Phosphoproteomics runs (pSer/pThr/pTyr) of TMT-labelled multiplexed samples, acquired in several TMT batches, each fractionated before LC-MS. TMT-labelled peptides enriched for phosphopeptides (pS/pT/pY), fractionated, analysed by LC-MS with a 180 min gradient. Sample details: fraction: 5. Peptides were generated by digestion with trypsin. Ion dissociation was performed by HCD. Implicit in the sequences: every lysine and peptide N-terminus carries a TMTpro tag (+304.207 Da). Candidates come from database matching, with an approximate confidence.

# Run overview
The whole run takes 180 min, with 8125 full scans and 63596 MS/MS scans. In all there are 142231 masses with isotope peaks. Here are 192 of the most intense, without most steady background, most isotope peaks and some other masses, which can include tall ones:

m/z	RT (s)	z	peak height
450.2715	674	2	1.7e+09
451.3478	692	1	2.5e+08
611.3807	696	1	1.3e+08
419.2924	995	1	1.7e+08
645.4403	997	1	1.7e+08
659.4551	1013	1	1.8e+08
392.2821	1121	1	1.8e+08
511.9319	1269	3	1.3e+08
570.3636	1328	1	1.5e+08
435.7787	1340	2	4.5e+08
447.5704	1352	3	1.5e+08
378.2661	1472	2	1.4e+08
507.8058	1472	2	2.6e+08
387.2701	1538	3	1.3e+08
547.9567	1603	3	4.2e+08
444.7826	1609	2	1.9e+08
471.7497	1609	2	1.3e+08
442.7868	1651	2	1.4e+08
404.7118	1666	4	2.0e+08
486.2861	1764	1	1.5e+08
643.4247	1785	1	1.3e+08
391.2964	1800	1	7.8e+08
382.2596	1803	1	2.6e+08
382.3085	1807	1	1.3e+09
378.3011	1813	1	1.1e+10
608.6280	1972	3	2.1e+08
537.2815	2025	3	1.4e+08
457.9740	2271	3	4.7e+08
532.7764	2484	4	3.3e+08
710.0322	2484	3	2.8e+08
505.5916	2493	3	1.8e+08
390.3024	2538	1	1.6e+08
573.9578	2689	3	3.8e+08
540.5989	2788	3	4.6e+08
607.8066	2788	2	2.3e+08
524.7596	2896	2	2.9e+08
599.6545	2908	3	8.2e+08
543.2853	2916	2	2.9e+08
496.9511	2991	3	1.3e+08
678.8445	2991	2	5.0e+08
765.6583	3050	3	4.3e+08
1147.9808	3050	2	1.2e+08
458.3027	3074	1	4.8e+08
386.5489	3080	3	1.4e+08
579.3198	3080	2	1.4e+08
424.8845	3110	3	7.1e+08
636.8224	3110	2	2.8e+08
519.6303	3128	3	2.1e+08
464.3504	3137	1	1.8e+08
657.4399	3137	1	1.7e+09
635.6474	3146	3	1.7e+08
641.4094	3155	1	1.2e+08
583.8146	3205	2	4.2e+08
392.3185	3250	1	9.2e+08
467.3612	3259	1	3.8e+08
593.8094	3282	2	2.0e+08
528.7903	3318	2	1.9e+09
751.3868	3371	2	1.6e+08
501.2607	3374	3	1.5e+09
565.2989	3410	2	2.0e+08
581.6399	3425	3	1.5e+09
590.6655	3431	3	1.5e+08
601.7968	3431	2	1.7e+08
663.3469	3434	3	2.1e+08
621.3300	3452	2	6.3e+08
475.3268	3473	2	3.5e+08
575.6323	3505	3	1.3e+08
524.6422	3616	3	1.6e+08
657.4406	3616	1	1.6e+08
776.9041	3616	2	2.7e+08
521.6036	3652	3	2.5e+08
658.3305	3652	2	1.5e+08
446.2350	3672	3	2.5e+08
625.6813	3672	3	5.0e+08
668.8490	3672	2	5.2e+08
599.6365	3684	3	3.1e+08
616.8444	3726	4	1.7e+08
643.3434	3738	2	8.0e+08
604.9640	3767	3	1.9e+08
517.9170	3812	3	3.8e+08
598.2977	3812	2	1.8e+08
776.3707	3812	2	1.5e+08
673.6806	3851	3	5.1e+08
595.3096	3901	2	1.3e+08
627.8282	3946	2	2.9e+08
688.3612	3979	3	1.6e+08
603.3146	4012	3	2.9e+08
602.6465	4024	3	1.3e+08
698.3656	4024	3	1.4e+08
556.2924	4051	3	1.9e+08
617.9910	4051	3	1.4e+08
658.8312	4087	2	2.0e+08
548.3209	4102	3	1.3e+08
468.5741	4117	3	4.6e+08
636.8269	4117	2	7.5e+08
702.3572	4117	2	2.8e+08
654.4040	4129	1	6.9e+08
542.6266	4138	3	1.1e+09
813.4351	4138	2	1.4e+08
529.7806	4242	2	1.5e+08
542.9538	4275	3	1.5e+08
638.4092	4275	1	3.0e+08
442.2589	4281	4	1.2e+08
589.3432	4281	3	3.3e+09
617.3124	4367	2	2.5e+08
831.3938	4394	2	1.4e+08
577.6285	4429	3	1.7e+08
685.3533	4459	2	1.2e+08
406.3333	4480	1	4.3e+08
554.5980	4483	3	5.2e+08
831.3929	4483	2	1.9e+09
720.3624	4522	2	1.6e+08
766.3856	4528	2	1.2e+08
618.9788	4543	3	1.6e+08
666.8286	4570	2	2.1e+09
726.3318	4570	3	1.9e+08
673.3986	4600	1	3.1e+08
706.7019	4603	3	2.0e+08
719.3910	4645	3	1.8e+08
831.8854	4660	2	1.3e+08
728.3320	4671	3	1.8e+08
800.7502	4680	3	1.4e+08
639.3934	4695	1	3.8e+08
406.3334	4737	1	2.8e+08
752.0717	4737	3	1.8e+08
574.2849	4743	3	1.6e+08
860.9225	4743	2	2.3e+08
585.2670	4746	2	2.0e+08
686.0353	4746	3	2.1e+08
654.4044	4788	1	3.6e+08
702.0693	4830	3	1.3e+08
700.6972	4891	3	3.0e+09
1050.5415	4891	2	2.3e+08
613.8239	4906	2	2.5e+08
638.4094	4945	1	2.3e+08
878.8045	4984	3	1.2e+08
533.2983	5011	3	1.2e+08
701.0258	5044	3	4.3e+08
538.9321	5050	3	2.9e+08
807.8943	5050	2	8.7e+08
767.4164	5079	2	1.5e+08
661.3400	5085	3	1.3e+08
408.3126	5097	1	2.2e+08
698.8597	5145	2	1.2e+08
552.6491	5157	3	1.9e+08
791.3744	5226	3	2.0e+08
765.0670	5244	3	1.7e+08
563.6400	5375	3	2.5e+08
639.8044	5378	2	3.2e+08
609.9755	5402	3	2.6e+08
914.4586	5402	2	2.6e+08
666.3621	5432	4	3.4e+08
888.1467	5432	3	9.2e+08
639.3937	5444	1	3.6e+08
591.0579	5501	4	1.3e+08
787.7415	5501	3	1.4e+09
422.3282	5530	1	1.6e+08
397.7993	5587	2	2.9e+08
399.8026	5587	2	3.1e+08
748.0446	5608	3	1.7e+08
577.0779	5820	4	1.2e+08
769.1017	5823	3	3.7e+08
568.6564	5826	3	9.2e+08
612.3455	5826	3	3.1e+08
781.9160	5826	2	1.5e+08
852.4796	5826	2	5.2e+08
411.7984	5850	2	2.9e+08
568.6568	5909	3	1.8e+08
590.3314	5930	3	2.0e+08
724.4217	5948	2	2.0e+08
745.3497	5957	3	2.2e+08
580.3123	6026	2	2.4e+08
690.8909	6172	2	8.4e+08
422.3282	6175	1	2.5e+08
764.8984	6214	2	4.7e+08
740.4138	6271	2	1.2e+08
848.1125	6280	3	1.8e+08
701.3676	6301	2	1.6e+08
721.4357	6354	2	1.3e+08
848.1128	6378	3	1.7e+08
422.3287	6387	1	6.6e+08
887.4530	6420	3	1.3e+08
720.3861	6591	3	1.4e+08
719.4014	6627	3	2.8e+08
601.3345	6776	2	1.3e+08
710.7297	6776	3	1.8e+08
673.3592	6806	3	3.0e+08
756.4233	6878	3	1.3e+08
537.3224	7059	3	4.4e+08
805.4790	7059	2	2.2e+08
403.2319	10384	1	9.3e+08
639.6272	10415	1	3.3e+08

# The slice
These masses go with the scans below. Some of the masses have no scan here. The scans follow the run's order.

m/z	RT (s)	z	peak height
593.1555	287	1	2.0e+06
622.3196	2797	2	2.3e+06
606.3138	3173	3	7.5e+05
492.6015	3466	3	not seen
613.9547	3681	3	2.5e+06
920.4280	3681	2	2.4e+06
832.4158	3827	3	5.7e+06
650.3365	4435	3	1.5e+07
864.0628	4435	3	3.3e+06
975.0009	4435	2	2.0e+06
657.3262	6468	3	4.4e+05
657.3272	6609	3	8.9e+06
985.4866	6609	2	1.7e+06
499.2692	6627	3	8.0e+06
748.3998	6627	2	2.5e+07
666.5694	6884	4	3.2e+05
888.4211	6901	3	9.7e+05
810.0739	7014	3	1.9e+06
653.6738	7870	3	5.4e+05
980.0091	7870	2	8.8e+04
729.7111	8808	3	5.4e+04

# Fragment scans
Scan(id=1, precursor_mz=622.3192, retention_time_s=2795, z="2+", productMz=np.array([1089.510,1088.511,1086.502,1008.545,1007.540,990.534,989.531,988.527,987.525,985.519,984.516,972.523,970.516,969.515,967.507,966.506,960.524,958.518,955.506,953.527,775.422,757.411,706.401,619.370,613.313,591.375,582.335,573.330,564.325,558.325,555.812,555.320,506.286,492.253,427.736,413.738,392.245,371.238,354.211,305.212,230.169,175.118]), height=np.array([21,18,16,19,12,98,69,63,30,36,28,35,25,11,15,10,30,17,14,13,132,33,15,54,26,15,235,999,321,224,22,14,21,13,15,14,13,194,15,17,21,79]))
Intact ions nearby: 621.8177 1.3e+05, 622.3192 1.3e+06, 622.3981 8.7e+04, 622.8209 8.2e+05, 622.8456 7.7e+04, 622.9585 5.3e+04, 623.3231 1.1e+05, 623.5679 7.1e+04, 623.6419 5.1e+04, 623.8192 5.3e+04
Proposed sequence: SNLSS(+79.97)PVR (99%)
Matched peaks:
- 175.118: y1
- 305.212: whole tag
- 354.211: y3-17
- 371.238: y3
- 392.245: b1
- 506.286: b2
- 573.330: precursor-98^2
- 591.375: a3
- 613.313: precursor-18^2
- 619.370: b3
- 706.401: b4
- 775.422: b5-98

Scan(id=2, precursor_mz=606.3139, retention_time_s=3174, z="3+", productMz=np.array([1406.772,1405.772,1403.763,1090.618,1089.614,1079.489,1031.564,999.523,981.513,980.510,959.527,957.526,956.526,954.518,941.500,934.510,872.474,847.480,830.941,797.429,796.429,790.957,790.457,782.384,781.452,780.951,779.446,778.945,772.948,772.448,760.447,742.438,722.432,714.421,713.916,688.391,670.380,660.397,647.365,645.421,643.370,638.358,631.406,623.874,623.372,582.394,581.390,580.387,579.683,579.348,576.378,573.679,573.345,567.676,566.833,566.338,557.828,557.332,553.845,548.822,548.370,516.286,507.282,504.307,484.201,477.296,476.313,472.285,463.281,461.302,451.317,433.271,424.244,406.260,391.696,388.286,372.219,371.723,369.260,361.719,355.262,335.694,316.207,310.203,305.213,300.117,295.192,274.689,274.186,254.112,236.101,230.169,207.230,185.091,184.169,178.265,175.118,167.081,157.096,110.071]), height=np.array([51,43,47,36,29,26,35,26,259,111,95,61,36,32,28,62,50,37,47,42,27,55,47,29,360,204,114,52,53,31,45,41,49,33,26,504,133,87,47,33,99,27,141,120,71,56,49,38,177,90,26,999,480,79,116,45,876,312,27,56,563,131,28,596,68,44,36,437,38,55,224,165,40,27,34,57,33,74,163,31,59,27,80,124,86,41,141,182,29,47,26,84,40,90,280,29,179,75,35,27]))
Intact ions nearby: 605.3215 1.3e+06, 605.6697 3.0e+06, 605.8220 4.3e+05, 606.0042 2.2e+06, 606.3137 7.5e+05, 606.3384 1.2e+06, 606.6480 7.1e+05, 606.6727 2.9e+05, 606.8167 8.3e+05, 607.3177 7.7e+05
Proposed sequence: GAAPSPSSET(+79.97)PK (98%)
Matched peaks:
- 274.689: y2^2
- 305.213: whole tag
- 316.207: y3-98^2
- 424.244: y5-98^2
- 433.271: b2
- 451.317: y1
- 476.313: a3
- 504.307: b3
- 516.286: y7-98^2
- 548.370: y2
- 631.406: y3-98
- 660.397: a5
- 670.380: b5-18
- 688.391: b5
- 760.447: y4-98
- 847.480: y5-98
- 872.474: b7
- 934.510: y6-98
- 941.500: b8-18
- 1031.564: y7-98

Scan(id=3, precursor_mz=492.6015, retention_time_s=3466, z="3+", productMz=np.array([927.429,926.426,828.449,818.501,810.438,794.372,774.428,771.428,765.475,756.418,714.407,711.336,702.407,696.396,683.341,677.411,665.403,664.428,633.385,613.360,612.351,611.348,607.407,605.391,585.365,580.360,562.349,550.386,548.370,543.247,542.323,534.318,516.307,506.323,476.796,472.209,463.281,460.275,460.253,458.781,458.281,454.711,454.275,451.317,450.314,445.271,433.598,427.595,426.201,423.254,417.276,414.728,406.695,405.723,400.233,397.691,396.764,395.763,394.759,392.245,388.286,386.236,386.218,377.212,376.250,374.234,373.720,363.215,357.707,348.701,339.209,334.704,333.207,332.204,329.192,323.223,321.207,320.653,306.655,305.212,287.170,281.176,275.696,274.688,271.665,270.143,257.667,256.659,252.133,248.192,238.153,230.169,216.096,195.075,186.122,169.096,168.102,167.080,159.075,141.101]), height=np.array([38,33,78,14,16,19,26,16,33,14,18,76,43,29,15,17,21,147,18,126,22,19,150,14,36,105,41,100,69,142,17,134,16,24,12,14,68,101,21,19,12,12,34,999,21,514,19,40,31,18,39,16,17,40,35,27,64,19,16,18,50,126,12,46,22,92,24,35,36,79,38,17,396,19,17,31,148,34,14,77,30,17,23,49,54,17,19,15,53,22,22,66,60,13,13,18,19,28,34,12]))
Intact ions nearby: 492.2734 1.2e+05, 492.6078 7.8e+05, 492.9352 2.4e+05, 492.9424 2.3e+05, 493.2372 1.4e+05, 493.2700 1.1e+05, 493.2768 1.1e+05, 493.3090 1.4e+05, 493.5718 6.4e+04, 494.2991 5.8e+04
Proposed sequence: S(+79.97)APATGGVK (90%)
Matched peaks:
- 141.101: internal AP-28
- 159.075: internal TG
- 169.096: internal AP
- 216.096: internal TGG
- 252.133: internal PAT-18
- 270.143: internal PAT
- 275.696: y2^2
- 305.212: whole tag
- 374.234: y5-18^2
- 445.271: b2-98
- 451.317: y1
- 458.281: y7-18^2
- 472.209: b1
- 542.323: b3-98
- 543.247: b2
- 550.386: y2
- 607.407: y3
- 613.360: b4-98
- 664.428: y4
- 683.341: a4
- 711.336: b4
- 714.407: b5-98
- 765.475: y5
- 771.428: b6-98
- 794.372: b5-18
- 818.501: y6-18
- 828.449: b7-98
- 926.426: b7
- 927.429: b7 13C

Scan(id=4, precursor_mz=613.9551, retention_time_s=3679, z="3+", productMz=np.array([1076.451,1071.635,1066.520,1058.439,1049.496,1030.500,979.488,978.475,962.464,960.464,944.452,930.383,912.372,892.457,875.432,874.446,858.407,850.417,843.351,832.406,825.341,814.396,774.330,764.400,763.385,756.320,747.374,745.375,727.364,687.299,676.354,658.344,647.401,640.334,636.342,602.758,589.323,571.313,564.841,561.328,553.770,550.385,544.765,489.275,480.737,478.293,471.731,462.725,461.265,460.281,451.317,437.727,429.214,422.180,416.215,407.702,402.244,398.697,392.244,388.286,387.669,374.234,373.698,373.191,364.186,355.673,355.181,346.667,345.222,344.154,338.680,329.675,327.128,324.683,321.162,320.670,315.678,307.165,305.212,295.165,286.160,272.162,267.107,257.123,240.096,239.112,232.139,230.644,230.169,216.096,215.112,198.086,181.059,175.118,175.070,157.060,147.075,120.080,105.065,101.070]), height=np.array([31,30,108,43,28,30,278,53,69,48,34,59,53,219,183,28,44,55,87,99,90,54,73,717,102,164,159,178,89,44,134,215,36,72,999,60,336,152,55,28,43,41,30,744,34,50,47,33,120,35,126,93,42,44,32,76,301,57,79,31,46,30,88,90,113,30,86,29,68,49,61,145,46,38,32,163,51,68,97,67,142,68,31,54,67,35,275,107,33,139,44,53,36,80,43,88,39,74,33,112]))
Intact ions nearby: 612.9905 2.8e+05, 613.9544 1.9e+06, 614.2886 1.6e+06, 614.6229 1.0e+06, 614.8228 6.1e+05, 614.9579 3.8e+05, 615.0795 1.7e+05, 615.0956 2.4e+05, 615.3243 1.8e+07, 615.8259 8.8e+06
Proposed sequence: SS(+79.97)QSSSQQFSGIGR (85%) / S(+79.97)SQSSSQQFSGIGR (10%)
The site of the modification is ambiguous.
Matched peaks (first sequence):
- 101.070: immonium Q
- 120.080: immonium F
- 147.075: internal SS-28
- 157.060: internal SS-18
- 175.070: internal SS
- 175.118: y1
- 198.086: internal QS-18
- 215.112: y2-17
- 216.096: internal QS
- 232.139: y2
- 257.123: internal QQ
- 305.212: whole tag
- 344.154: internal SQQ
- 345.222: y3
- 373.698: y7-18^2
- 392.244: b1
- 402.244: y4
- 437.727: y8-18^2
- 461.265: b2-98
- 489.275: y5
- 589.323: b3-98
- 636.342: y6
- 676.354: b4-98
- 687.299: b3
- 747.374: y7-17
- 756.320: b4-18
- 763.385: b5-98
- 764.400: y7
- 774.330: b4
- 843.351: b5-18
- 850.417: b6-98
- 874.446: y8-18
- 875.432: y8-17
- 892.457: y8
- 930.383: b6-18
- 962.464: y9-17
- 978.475: b7-98
- 979.488: y9
- 1049.496: y10-17
- 1058.439: b7-18
- 1066.520: y10
- 1076.451: b7

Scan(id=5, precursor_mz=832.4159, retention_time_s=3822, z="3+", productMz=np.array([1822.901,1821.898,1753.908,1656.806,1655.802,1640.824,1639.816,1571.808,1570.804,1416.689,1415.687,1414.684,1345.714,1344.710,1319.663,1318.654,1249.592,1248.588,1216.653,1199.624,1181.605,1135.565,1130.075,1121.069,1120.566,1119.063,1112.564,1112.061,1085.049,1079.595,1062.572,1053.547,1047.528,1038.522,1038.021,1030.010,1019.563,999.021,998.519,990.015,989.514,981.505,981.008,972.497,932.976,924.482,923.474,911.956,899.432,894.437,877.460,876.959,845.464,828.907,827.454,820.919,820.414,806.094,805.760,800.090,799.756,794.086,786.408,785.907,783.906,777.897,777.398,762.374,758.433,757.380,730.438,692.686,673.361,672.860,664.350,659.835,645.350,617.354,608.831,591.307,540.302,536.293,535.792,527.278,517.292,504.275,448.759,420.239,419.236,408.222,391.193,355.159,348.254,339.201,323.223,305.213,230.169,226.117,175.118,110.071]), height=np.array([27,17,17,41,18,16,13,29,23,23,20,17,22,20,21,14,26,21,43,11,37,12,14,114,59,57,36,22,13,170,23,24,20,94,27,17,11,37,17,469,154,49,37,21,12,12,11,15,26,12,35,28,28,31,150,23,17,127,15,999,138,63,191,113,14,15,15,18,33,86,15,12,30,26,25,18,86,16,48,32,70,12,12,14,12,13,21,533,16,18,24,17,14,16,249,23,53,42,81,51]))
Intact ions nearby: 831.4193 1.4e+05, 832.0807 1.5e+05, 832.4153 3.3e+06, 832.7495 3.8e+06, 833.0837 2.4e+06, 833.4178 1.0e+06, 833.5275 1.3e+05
Proposed sequence: unknown

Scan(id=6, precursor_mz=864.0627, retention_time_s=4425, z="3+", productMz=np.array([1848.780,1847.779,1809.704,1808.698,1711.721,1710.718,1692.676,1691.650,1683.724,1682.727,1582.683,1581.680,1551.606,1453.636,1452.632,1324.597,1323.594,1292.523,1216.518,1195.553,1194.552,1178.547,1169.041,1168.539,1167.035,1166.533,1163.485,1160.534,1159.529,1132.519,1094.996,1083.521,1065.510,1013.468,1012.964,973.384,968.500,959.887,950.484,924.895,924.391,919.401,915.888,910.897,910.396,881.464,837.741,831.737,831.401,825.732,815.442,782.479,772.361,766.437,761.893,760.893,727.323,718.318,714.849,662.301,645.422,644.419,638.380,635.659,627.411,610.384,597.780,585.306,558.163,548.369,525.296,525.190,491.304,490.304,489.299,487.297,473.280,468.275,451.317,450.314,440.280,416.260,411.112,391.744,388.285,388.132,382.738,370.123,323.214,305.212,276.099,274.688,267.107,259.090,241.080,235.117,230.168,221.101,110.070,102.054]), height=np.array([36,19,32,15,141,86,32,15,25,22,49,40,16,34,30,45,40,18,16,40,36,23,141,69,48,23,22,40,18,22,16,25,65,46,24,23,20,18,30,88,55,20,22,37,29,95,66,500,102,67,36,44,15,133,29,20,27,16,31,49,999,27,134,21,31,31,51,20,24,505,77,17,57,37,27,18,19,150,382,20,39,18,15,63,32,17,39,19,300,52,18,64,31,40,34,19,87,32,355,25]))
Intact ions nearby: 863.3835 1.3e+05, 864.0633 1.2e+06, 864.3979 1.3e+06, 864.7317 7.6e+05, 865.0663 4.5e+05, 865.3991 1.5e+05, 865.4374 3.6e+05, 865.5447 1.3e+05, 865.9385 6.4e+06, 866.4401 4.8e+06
Proposed sequence: YGLQDS(+79.97)DEEEEEHPPK (95%)
Matched peaks:
- 102.054: immonium E
- 110.070: immonium H
- 235.117: internal HP
- 241.080: internal EE-18
- 259.090: internal EE
- 267.107: internal EH
- 274.688: y2^2
- 305.212: whole tag
- 323.214: y3^2
- 370.123: internal EEE-18
- 388.132: internal EEE
- 391.744: y4^2
- 440.280: a1
- 451.317: y1
- 468.275: b1
- 525.190: internal EEEH
- 525.296: b2
- 548.369: y2
- 585.306: y7^2
- 610.384: a3
- 627.411: y3-18
- 638.380: b3
- 645.422: y3
- 766.437: b4
- 782.479: y4
- 831.401: precursor-98^3
- 881.464: b5
- 924.391: b13-98^2
- 924.895: b13-98^2 13C
- 950.484: b6-98
- 973.384: b13^2
- 1012.964: y15-98^2
- 1013.468: y15-98^2 13C
- 1065.510: b7-98
- 1163.485: b7
- 1194.552: b8-98
- 1195.553: b8-98 13C
- 1292.523: b8
- 1323.594: b9-98
- 1324.597: b9-98 13C
- 1452.632: b10-98
- 1453.636: b10-98 13C
- 1581.680: b11-98
- 1582.683: b11-98 13C
- 1692.676: y11-17
- 1710.718: b12-98
- 1711.721: b12-98 13C
- 1808.698: b12
- 1809.704: b12 13C
- 1847.779: b13-98
- 1848.780: b13-98 13C

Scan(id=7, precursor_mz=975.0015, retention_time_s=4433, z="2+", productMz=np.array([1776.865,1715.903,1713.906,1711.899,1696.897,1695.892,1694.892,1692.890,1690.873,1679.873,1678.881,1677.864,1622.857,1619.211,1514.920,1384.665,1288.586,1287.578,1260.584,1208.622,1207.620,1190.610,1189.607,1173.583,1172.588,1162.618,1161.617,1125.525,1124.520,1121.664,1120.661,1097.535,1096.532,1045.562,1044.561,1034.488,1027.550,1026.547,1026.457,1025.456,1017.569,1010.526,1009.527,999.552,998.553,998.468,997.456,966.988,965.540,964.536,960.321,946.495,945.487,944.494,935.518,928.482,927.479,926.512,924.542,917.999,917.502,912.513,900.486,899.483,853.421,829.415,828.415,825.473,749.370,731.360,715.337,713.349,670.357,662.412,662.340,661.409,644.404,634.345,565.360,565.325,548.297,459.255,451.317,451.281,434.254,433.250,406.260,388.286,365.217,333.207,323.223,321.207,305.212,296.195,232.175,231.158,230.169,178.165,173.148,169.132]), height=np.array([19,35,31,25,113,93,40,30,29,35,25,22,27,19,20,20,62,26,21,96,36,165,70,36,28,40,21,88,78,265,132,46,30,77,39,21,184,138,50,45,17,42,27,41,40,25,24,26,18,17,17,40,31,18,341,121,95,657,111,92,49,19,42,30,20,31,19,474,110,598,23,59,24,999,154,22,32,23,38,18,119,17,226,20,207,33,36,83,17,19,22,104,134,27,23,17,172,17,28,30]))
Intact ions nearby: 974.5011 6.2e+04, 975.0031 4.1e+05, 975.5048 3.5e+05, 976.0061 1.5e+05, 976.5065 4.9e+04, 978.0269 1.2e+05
Proposed sequence: ENNS(+79.97)PVVYPNK (99%)
Matched peaks:
- 296.195: internal PVV
- 305.212: whole tag
- 406.260: a1
- 434.254: b1
- 451.317: y1
- 459.255: internal PVVY
- 548.297: b2
- 565.360: y2
- 634.345: a3
- 644.404: y3-18
- 662.340: b3
- 662.412: y3
- 731.360: b4-98
- 749.370: y10-18^2
- 825.473: y4
- 828.415: b5-98
- 924.542: y5
- 927.479: b6-98
- 997.456: a6
- 998.468: a6 13C
- 1025.456: b6
- 1026.457: b6 13C
- 1026.547: b7-98
- 1096.532: a7
- 1120.661: y7
- 1124.520: b7
- 1125.525: b7 13C
- 1189.607: b8-98
- 1287.578: b8

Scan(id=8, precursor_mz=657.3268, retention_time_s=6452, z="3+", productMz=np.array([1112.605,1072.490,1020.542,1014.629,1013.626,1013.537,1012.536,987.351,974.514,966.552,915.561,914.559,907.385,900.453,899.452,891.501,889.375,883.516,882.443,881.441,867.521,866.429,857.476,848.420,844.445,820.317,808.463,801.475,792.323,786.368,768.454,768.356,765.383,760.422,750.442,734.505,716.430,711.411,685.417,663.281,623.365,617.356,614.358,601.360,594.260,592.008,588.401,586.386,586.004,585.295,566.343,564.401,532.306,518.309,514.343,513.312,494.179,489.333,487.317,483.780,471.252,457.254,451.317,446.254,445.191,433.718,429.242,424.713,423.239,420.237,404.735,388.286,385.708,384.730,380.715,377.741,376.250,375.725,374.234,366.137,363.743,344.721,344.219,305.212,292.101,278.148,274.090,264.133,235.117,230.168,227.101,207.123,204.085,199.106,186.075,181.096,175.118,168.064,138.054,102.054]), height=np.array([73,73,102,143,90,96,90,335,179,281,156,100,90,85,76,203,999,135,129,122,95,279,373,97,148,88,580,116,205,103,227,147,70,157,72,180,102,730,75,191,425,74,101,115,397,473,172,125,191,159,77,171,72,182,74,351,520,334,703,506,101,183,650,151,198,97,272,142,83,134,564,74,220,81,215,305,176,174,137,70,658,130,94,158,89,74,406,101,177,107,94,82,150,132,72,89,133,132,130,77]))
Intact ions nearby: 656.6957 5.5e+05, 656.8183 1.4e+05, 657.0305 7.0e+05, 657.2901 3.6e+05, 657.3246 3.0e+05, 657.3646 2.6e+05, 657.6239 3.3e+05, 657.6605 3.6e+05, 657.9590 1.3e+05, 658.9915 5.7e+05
Proposed sequence: ALVS(+79.97)PET(+79.97)PPTPGALR (95%)
Matched peaks:
- 102.054: immonium E
- 175.118: y1
- 305.212: whole tag
- 376.250: b1
- 404.735: y8^2
- 446.254: y9-98^2
- 489.333: b2
- 513.312: y5
- 588.401: b3
- 614.358: y6
- 711.411: y7
- 808.463: y8
- 883.516: b6-98
- 891.501: y9-98
- 1020.542: y10-98

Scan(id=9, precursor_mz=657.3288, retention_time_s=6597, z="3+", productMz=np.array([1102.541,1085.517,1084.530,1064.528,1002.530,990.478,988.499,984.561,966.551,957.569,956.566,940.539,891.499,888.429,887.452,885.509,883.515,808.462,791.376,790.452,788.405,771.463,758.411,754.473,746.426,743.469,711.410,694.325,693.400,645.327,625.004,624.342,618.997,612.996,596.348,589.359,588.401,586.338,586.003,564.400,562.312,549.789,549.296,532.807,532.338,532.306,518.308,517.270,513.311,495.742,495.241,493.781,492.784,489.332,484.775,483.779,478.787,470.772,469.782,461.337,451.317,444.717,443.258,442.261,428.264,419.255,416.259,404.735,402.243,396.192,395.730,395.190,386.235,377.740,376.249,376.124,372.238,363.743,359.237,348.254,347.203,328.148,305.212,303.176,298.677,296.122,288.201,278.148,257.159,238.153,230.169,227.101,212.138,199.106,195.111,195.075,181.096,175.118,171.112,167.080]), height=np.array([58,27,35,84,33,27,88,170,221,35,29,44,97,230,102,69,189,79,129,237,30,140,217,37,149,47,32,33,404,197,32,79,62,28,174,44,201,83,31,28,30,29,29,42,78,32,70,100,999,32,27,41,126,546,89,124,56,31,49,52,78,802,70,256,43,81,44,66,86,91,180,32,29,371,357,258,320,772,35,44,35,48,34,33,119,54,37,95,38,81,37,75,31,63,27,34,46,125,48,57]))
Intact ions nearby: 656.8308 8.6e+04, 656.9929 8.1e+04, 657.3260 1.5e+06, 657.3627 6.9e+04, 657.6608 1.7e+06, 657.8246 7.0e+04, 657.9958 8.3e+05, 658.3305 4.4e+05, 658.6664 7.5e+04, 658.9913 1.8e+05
The same precursor as scan 8, but 2 min later. A modification may sit on another residue here, which would move the fragments between the two sites. Shared peaks include that scan's b1, b2, b3, y1 and y5.
Proposed sequence: ALVS(+79.97)PETPPT(+79.97)PGALR (75%)
Matched peaks:
- 171.112: internal TP-28
- 175.118: y1
- 181.096: internal TP-18
- 195.111: internal PP
- 199.106: internal TP
- 227.101: internal PE
- 257.159: y5^2
- 288.201: y2
- 298.677: y6-98^2
- 305.212: whole tag
- 328.148: internal PET
- 347.203: y7-98^2
- 348.254: a1
- 359.237: y3
- 376.124: internal PPT(+79.97)
- 376.249: b1
- 395.730: y8-98^2
- 396.192: y7^2
- 416.259: y4
- 444.717: y8^2
- 461.337: a2
- 489.332: b2
- 495.241: y9^2
- 495.742: y9^2 13C
- 513.311: y5
- 588.401: b3
- 596.348: y6-98
- 693.400: y7-98
- 694.325: y6
- 754.473: b5-98
- 790.452: y8-98
- 791.376: y7
- 883.515: b6-98
- 888.429: y8
- 891.499: y9-98
- 984.561: b7-98
- 1064.528: b7-18

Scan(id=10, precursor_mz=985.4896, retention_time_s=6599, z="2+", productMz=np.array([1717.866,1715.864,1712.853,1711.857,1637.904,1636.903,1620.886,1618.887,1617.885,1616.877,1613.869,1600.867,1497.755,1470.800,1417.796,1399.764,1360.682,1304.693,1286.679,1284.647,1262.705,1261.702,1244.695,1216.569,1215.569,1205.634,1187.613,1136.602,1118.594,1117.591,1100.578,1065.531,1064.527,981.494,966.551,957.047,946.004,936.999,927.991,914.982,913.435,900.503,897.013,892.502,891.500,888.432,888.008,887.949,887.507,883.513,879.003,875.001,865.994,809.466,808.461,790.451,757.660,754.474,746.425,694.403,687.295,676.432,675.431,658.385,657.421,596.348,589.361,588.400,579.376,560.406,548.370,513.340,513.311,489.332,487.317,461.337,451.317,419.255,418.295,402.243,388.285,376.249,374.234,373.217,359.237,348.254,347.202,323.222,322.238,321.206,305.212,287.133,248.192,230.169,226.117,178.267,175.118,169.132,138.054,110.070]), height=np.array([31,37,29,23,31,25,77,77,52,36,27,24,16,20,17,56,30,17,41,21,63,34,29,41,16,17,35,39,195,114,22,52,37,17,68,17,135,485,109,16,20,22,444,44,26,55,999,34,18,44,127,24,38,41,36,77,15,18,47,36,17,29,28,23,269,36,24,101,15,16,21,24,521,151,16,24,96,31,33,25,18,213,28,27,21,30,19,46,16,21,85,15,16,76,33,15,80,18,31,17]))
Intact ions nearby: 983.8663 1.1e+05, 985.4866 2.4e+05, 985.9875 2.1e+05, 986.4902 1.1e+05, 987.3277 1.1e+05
The same neutral mass as scan 8, at another charge, but 2 min later. A modification may sit on another residue here, which would move the fragments between the two sites. Shared peaks include that scan's b1, b2, b3, y1 and y5.
Proposed sequence: ALVS(+79.97)PETPPT(+79.97)PGALR (90%) / ALVS(+79.97)PET(+79.97)PPTPGALR (5%)
The site of the modification is ambiguous.
Matched peaks (first sequence):
- 175.118: y1
- 226.117: internal PGA
- 305.212: whole tag
- 347.202: y7-98^2
- 348.254: a1
- 359.237: y3
- 376.249: b1
- 461.337: a2
- 489.332: b2
- 513.311: y5
- 560.406: a3
- 588.400: b3
- 596.348: y6-98
- 657.421: b4-98
- 754.474: b5-98
- 790.451: y8-98
- 883.513: b6-98
- 888.432: y8
- 891.500: y9-98
- 981.494: b6
- 1064.527: b7-18
- 1117.591: y11-98
- 1215.569: y11

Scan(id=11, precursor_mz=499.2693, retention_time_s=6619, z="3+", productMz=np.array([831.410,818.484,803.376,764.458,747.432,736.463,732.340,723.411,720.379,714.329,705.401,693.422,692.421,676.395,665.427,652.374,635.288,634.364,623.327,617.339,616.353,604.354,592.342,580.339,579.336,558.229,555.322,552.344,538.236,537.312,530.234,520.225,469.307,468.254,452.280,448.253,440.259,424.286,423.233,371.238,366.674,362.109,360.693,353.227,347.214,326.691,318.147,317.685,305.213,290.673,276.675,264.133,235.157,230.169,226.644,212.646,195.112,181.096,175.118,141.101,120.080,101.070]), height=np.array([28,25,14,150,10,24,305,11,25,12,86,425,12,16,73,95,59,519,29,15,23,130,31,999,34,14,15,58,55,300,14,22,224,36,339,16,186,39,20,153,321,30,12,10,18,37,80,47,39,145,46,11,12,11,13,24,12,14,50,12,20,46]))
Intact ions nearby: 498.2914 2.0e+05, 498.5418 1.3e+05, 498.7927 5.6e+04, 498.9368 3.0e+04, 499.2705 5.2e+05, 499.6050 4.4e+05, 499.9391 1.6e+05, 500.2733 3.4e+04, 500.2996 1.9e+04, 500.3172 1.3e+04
Proposed sequence: FQLAPPS(+79.97)PVR (98%)
Matched peaks:
- 101.070: immonium Q
- 120.080: immonium F
- 175.118: y1
- 195.112: internal PP
- 305.213: whole tag
- 317.685: y6-98^2
- 318.147: y5^2
- 353.227: y3-18
- 362.109: internal PPS(+79.97)
- 366.674: y6^2
- 371.238: y3
- 424.286: a1
- 440.259: y4-98
- 452.280: b1
- 520.225: y4-18
- 537.312: y5-98
- 538.236: y4
- 552.344: a2
- 558.229: internal PPS(+79.97)PV
- 580.339: b2
- 634.364: y6-98
- 635.288: y5
- 665.427: a3
- 676.395: b3-17
- 693.422: b3
- 705.401: y7-98
- 714.329: y6-18
- 732.340: y6
- 736.463: a4
- 747.432: b4-17
- 764.458: b4
- 803.376: y7
- 818.484: y8-98

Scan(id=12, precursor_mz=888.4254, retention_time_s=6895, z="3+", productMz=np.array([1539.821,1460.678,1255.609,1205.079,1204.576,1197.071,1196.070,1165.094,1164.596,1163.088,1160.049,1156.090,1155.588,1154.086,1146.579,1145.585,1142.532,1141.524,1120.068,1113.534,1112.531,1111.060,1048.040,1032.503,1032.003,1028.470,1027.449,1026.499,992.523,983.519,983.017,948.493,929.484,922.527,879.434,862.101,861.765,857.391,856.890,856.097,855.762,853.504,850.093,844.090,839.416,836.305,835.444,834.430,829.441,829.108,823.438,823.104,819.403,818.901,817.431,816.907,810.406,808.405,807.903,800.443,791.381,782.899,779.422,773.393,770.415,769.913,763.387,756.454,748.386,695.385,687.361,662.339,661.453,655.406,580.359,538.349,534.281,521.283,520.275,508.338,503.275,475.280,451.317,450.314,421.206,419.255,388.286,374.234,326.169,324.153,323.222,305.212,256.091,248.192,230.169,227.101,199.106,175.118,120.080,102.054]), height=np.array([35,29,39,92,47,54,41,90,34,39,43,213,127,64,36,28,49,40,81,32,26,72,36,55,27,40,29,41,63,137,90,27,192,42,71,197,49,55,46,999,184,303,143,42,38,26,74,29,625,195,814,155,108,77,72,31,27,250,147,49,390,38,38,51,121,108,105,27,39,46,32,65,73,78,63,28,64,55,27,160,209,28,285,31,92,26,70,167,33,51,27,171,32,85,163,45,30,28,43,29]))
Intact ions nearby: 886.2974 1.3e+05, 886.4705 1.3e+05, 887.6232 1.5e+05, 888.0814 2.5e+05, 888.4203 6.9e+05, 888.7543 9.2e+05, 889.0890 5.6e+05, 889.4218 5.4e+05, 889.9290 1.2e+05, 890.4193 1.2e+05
Proposed sequence: S(+79.97)EPSLEPESFRS(+79.97)PTFGK (90%) / SEPS(+79.97)LEPESFRS(+79.97)PTFGK (10%)
The site of the modification is ambiguous.
Matched peaks (first sequence):
- 102.054: immonium E
- 120.080: immonium F
- 305.212: whole tag
- 451.317: y1
- 503.275: b2-98
- 508.338: y2
- 655.406: y3
- 662.339: y8^2
- 687.361: b4-98
- 756.454: y4
- 769.913: y11-98^2
- 770.415: y11-98^2 13C
- 773.393: b11-98^2
- 800.443: b5-98
- 818.901: y11^2
- 819.403: y11^2 13C
- 834.430: y12-98^2
- 853.504: y5
- 855.762: precursor-98^3
- 856.890: b12-98^2
- 857.391: b12-98^2 13C
- 922.527: y6-98
- 929.484: b6-98
- 983.017: y15-98^2
- 983.519: y15-98^2 13C
- 1032.003: y15^2
- 1032.503: y15^2 13C
- 1155.588: b8-98

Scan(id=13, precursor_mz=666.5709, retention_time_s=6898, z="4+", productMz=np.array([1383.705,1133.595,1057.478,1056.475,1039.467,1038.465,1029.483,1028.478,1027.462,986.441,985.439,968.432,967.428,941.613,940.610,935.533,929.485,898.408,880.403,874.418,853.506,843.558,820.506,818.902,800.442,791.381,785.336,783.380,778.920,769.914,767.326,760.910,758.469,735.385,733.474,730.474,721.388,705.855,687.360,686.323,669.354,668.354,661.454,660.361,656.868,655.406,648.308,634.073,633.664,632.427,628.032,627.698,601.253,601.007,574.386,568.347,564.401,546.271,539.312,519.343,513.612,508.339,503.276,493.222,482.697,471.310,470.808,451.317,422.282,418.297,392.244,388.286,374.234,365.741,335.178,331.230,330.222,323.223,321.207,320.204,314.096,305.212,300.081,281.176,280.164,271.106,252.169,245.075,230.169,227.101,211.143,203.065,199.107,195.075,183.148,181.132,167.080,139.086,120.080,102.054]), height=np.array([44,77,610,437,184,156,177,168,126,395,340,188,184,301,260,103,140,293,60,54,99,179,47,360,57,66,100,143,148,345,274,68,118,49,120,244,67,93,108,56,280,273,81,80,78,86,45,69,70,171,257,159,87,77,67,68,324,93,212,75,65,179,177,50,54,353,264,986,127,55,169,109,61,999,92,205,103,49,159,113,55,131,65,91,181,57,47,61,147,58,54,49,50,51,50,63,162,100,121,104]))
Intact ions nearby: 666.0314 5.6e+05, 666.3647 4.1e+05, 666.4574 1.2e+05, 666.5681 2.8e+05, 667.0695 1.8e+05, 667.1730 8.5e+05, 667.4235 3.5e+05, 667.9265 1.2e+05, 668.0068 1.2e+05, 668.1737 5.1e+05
The same neutral mass as scan 12, in a different charge state and at about the same time. Recurring here: scan 12's y1, y2, y3, y5 and y11^2.
Proposed sequence: S(+79.97)EPSLEPESFRS(+79.97)PTFGK (60%) / S(+79.97)EPSLEPES(+79.97)FRSPTFGK (15%)
The site of the modification is ambiguous.
Matched peaks (first sequence):
- 102.054: immonium E
- 120.080: immonium F
- 305.212: whole tag
- 451.317: y1
- 503.276: b2-98
- 508.339: y2
- 546.271: y11^3
- 601.253: b2
- 655.406: y3
- 656.868: y9-98^2
- 687.360: b4-98
- 705.855: y9^2
- 721.388: y10-98^2
- 767.326: b4-18
- 769.914: y11-98^2
- 785.336: b4
- 800.442: b5-98
- 818.902: y11^2
- 853.506: y5
- 874.418: y12-18^2
- 880.403: b5-18
- 929.485: b6-98
- 1027.462: b6
- 1029.483: b15-98^2

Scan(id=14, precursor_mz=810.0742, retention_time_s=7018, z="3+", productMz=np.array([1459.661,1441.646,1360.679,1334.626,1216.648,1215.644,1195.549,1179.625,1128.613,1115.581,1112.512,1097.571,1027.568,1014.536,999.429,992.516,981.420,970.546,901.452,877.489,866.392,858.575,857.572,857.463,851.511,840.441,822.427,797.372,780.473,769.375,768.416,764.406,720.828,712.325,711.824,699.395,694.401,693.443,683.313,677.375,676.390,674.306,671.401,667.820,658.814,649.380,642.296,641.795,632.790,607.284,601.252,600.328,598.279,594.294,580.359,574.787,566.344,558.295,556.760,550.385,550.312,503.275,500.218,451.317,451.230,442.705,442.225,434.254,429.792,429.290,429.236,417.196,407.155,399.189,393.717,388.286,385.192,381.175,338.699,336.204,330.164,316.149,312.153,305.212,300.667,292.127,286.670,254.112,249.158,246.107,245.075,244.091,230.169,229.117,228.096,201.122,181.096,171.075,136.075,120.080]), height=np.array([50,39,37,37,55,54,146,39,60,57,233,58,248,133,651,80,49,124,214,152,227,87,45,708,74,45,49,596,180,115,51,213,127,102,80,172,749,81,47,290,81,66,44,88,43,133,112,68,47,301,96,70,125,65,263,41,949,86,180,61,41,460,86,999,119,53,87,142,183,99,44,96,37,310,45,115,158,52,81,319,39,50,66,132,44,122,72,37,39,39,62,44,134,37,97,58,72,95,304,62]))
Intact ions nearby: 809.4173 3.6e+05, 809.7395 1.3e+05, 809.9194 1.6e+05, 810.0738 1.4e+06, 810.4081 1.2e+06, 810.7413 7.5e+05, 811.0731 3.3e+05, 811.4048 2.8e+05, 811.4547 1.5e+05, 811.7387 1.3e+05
Proposed sequence: ES(+79.97)PVSDLTSTGLYQDK (99%)
Matched peaks:
- 136.075: immonium Y
- 201.122: internal DL-28
- 228.096: internal STG-18
- 229.117: internal DL
- 244.091: internal QD
- 246.107: internal STG
- 292.127: internal YQ
- 305.212: whole tag
- 312.153: internal DLT-18
- 316.149: internal SDL
- 330.164: internal DLT
- 338.699: y3-18^2
- 407.155: internal YQD
- 417.196: internal SDLT
- 429.236: y4^2
- 434.254: b1
- 451.317: y1
- 503.275: b2-98
- 566.344: y2
- 600.328: b3-98
- 601.252: b2
- 676.390: y3-18
- 677.375: y3-17
- 694.401: y3
- 699.395: b4-98
- 769.375: a4
- 797.372: b4
- 840.441: y4-17
- 857.463: y4
- 866.392: b5-18
- 901.452: b6-98
- 970.546: y5
- 981.420: b6-18
- 999.429: b6
- 1014.536: b7-98
- 1027.568: y6
- 1112.512: b7
- 1115.581: b8-98
- 1128.613: y7
- 1195.549: b8-18
- 1215.644: y8
- 1216.648: y8 13C
- 1360.679: b11-98

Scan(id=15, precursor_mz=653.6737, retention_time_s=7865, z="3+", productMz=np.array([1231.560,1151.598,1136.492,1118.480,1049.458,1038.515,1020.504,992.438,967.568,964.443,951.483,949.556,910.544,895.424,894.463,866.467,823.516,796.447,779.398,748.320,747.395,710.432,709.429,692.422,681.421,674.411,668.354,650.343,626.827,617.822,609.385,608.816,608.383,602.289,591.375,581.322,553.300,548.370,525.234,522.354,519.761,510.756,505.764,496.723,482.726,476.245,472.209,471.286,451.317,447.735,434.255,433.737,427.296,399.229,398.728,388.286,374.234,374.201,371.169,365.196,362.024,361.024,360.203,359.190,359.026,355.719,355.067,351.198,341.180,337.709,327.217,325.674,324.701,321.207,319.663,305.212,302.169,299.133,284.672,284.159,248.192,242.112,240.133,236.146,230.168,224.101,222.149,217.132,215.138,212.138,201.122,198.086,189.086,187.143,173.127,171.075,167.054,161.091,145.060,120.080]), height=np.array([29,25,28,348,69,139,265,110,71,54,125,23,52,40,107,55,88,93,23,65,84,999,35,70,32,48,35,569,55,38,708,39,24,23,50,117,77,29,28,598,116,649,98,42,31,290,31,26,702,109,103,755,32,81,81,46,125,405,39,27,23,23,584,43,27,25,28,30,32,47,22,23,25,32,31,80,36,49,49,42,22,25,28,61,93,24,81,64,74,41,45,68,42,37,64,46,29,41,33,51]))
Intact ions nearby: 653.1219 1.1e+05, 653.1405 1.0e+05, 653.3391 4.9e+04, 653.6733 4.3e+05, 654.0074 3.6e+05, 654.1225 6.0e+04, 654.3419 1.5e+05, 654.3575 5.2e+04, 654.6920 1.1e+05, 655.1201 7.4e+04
Proposed sequence: EFS(+79.97)PFGSITSAK (99%)
Matched peaks:
- 120.080: immonium F
- 145.060: internal GS
- 161.091: internal TS-28
- 171.075: internal TS-18
- 173.127: internal SI-28
- 187.143: internal IT-28
- 189.086: internal TS
- 201.122: internal SI
- 215.138: internal IT
- 284.159: internal SIT-18
- 302.169: internal SIT
- 305.212: whole tag
- 355.719: y4^2
- 359.190: internal GSIT
- 434.255: b1
- 451.317: y1
- 522.354: y2
- 581.322: b2
- 591.375: y3-18
- 609.385: y3
- 650.343: b3-98
- 692.422: y4-18
- 710.432: y4
- 747.395: b4-98
- 748.320: b3
- 823.516: y5
- 894.463: b5-98
- 910.544: y6
- 949.556: y7-18
- 951.483: b6-98
- 964.443: a5
- 967.568: y7
- 992.438: b5
- 1038.515: b7-98
- 1049.458: b6
- 1118.480: b7-18
- 1136.492: b7
- 1151.598: b8-98
- 1231.560: b8-18

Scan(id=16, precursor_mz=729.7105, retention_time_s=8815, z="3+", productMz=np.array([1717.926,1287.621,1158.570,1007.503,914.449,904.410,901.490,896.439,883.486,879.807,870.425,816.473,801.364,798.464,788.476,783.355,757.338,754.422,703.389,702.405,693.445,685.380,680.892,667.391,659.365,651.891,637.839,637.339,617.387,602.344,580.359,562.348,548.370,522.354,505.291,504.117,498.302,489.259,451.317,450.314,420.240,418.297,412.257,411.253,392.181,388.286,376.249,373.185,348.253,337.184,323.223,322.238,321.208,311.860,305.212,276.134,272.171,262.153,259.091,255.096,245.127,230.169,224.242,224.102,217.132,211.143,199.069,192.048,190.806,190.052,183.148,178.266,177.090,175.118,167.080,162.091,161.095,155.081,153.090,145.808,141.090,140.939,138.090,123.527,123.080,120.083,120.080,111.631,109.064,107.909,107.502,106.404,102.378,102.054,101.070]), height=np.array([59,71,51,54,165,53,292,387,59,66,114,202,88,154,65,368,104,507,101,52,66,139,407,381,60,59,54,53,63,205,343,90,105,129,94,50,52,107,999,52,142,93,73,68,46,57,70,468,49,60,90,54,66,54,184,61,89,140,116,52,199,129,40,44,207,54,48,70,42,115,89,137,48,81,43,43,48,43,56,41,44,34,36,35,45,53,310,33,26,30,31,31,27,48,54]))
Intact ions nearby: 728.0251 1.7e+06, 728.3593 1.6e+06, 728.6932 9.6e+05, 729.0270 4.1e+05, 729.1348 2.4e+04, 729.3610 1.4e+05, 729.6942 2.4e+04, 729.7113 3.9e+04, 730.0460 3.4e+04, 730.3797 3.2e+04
Proposed sequence: DS(+79.97)LTLPFQFSSEK (95%)
Matched peaks:
- 101.070: immonium Q
- 102.054: immonium E
- 120.080: immonium F
- 183.148: internal LP-28
- 211.143: internal LP
- 217.132: internal PF-28
- 245.127: internal PF
- 276.134: internal FQ
- 305.212: whole tag
- 373.185: internal PFQ
- 420.240: b1
- 451.317: y1
- 489.259: b2-98
- 562.348: y2-18
- 580.359: y2
- 602.344: b3-98
- 637.339: y8^2
- 637.839: y8^2 13C
- 667.391: y3
- 703.389: b4-98
- 754.422: y4
- 783.355: b4-18
- 801.364: b4
- 816.473: b5-98
- 883.486: y5-18
- 896.439: b5-18
- 901.490: y5
- 914.449: b5
- 1158.570: b7

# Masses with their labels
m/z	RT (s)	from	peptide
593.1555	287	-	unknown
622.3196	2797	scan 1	SNLSS(+79.97)PVR
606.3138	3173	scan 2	GAAPSPSSET(+79.97)PK
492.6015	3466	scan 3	S(+79.97)APATGGVK
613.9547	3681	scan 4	SS(+79.97)QSSSQQFSGIGR (site uncertain)
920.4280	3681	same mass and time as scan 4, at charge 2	SS(+79.97)QSSSQQFSGIGR (site uncertain)
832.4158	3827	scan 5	unknown
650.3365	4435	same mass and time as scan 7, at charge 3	ENNS(+79.97)PVVYPNK
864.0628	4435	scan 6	YGLQDS(+79.97)DEEEEEHPPK
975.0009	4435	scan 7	ENNS(+79.97)PVVYPNK
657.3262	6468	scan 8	ALVS(+79.97)PET(+79.97)PPTPGALR
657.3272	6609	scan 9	ALVS(+79.97)PETPPT(+79.97)PGALR (uncertain)
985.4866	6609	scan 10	ALVS(+79.97)PETPPT(+79.97)PGALR (site uncertain)
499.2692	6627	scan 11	FQLAPPS(+79.97)PVR
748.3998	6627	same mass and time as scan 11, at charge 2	FQLAPPS(+79.97)PVR
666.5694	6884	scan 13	S(+79.97)EPSLEPESFRS(+79.97)PTFGK (uncertain)
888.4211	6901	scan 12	S(+79.97)EPSLEPESFRS(+79.97)PTFGK (site uncertain)
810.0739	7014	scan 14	ES(+79.97)PVSDLTSTGLYQDK
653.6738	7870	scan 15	EFS(+79.97)PFGSITSAK
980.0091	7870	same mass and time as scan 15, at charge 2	EFS(+79.97)PFGSITSAK
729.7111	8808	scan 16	DS(+79.97)LTLPFQFSSEK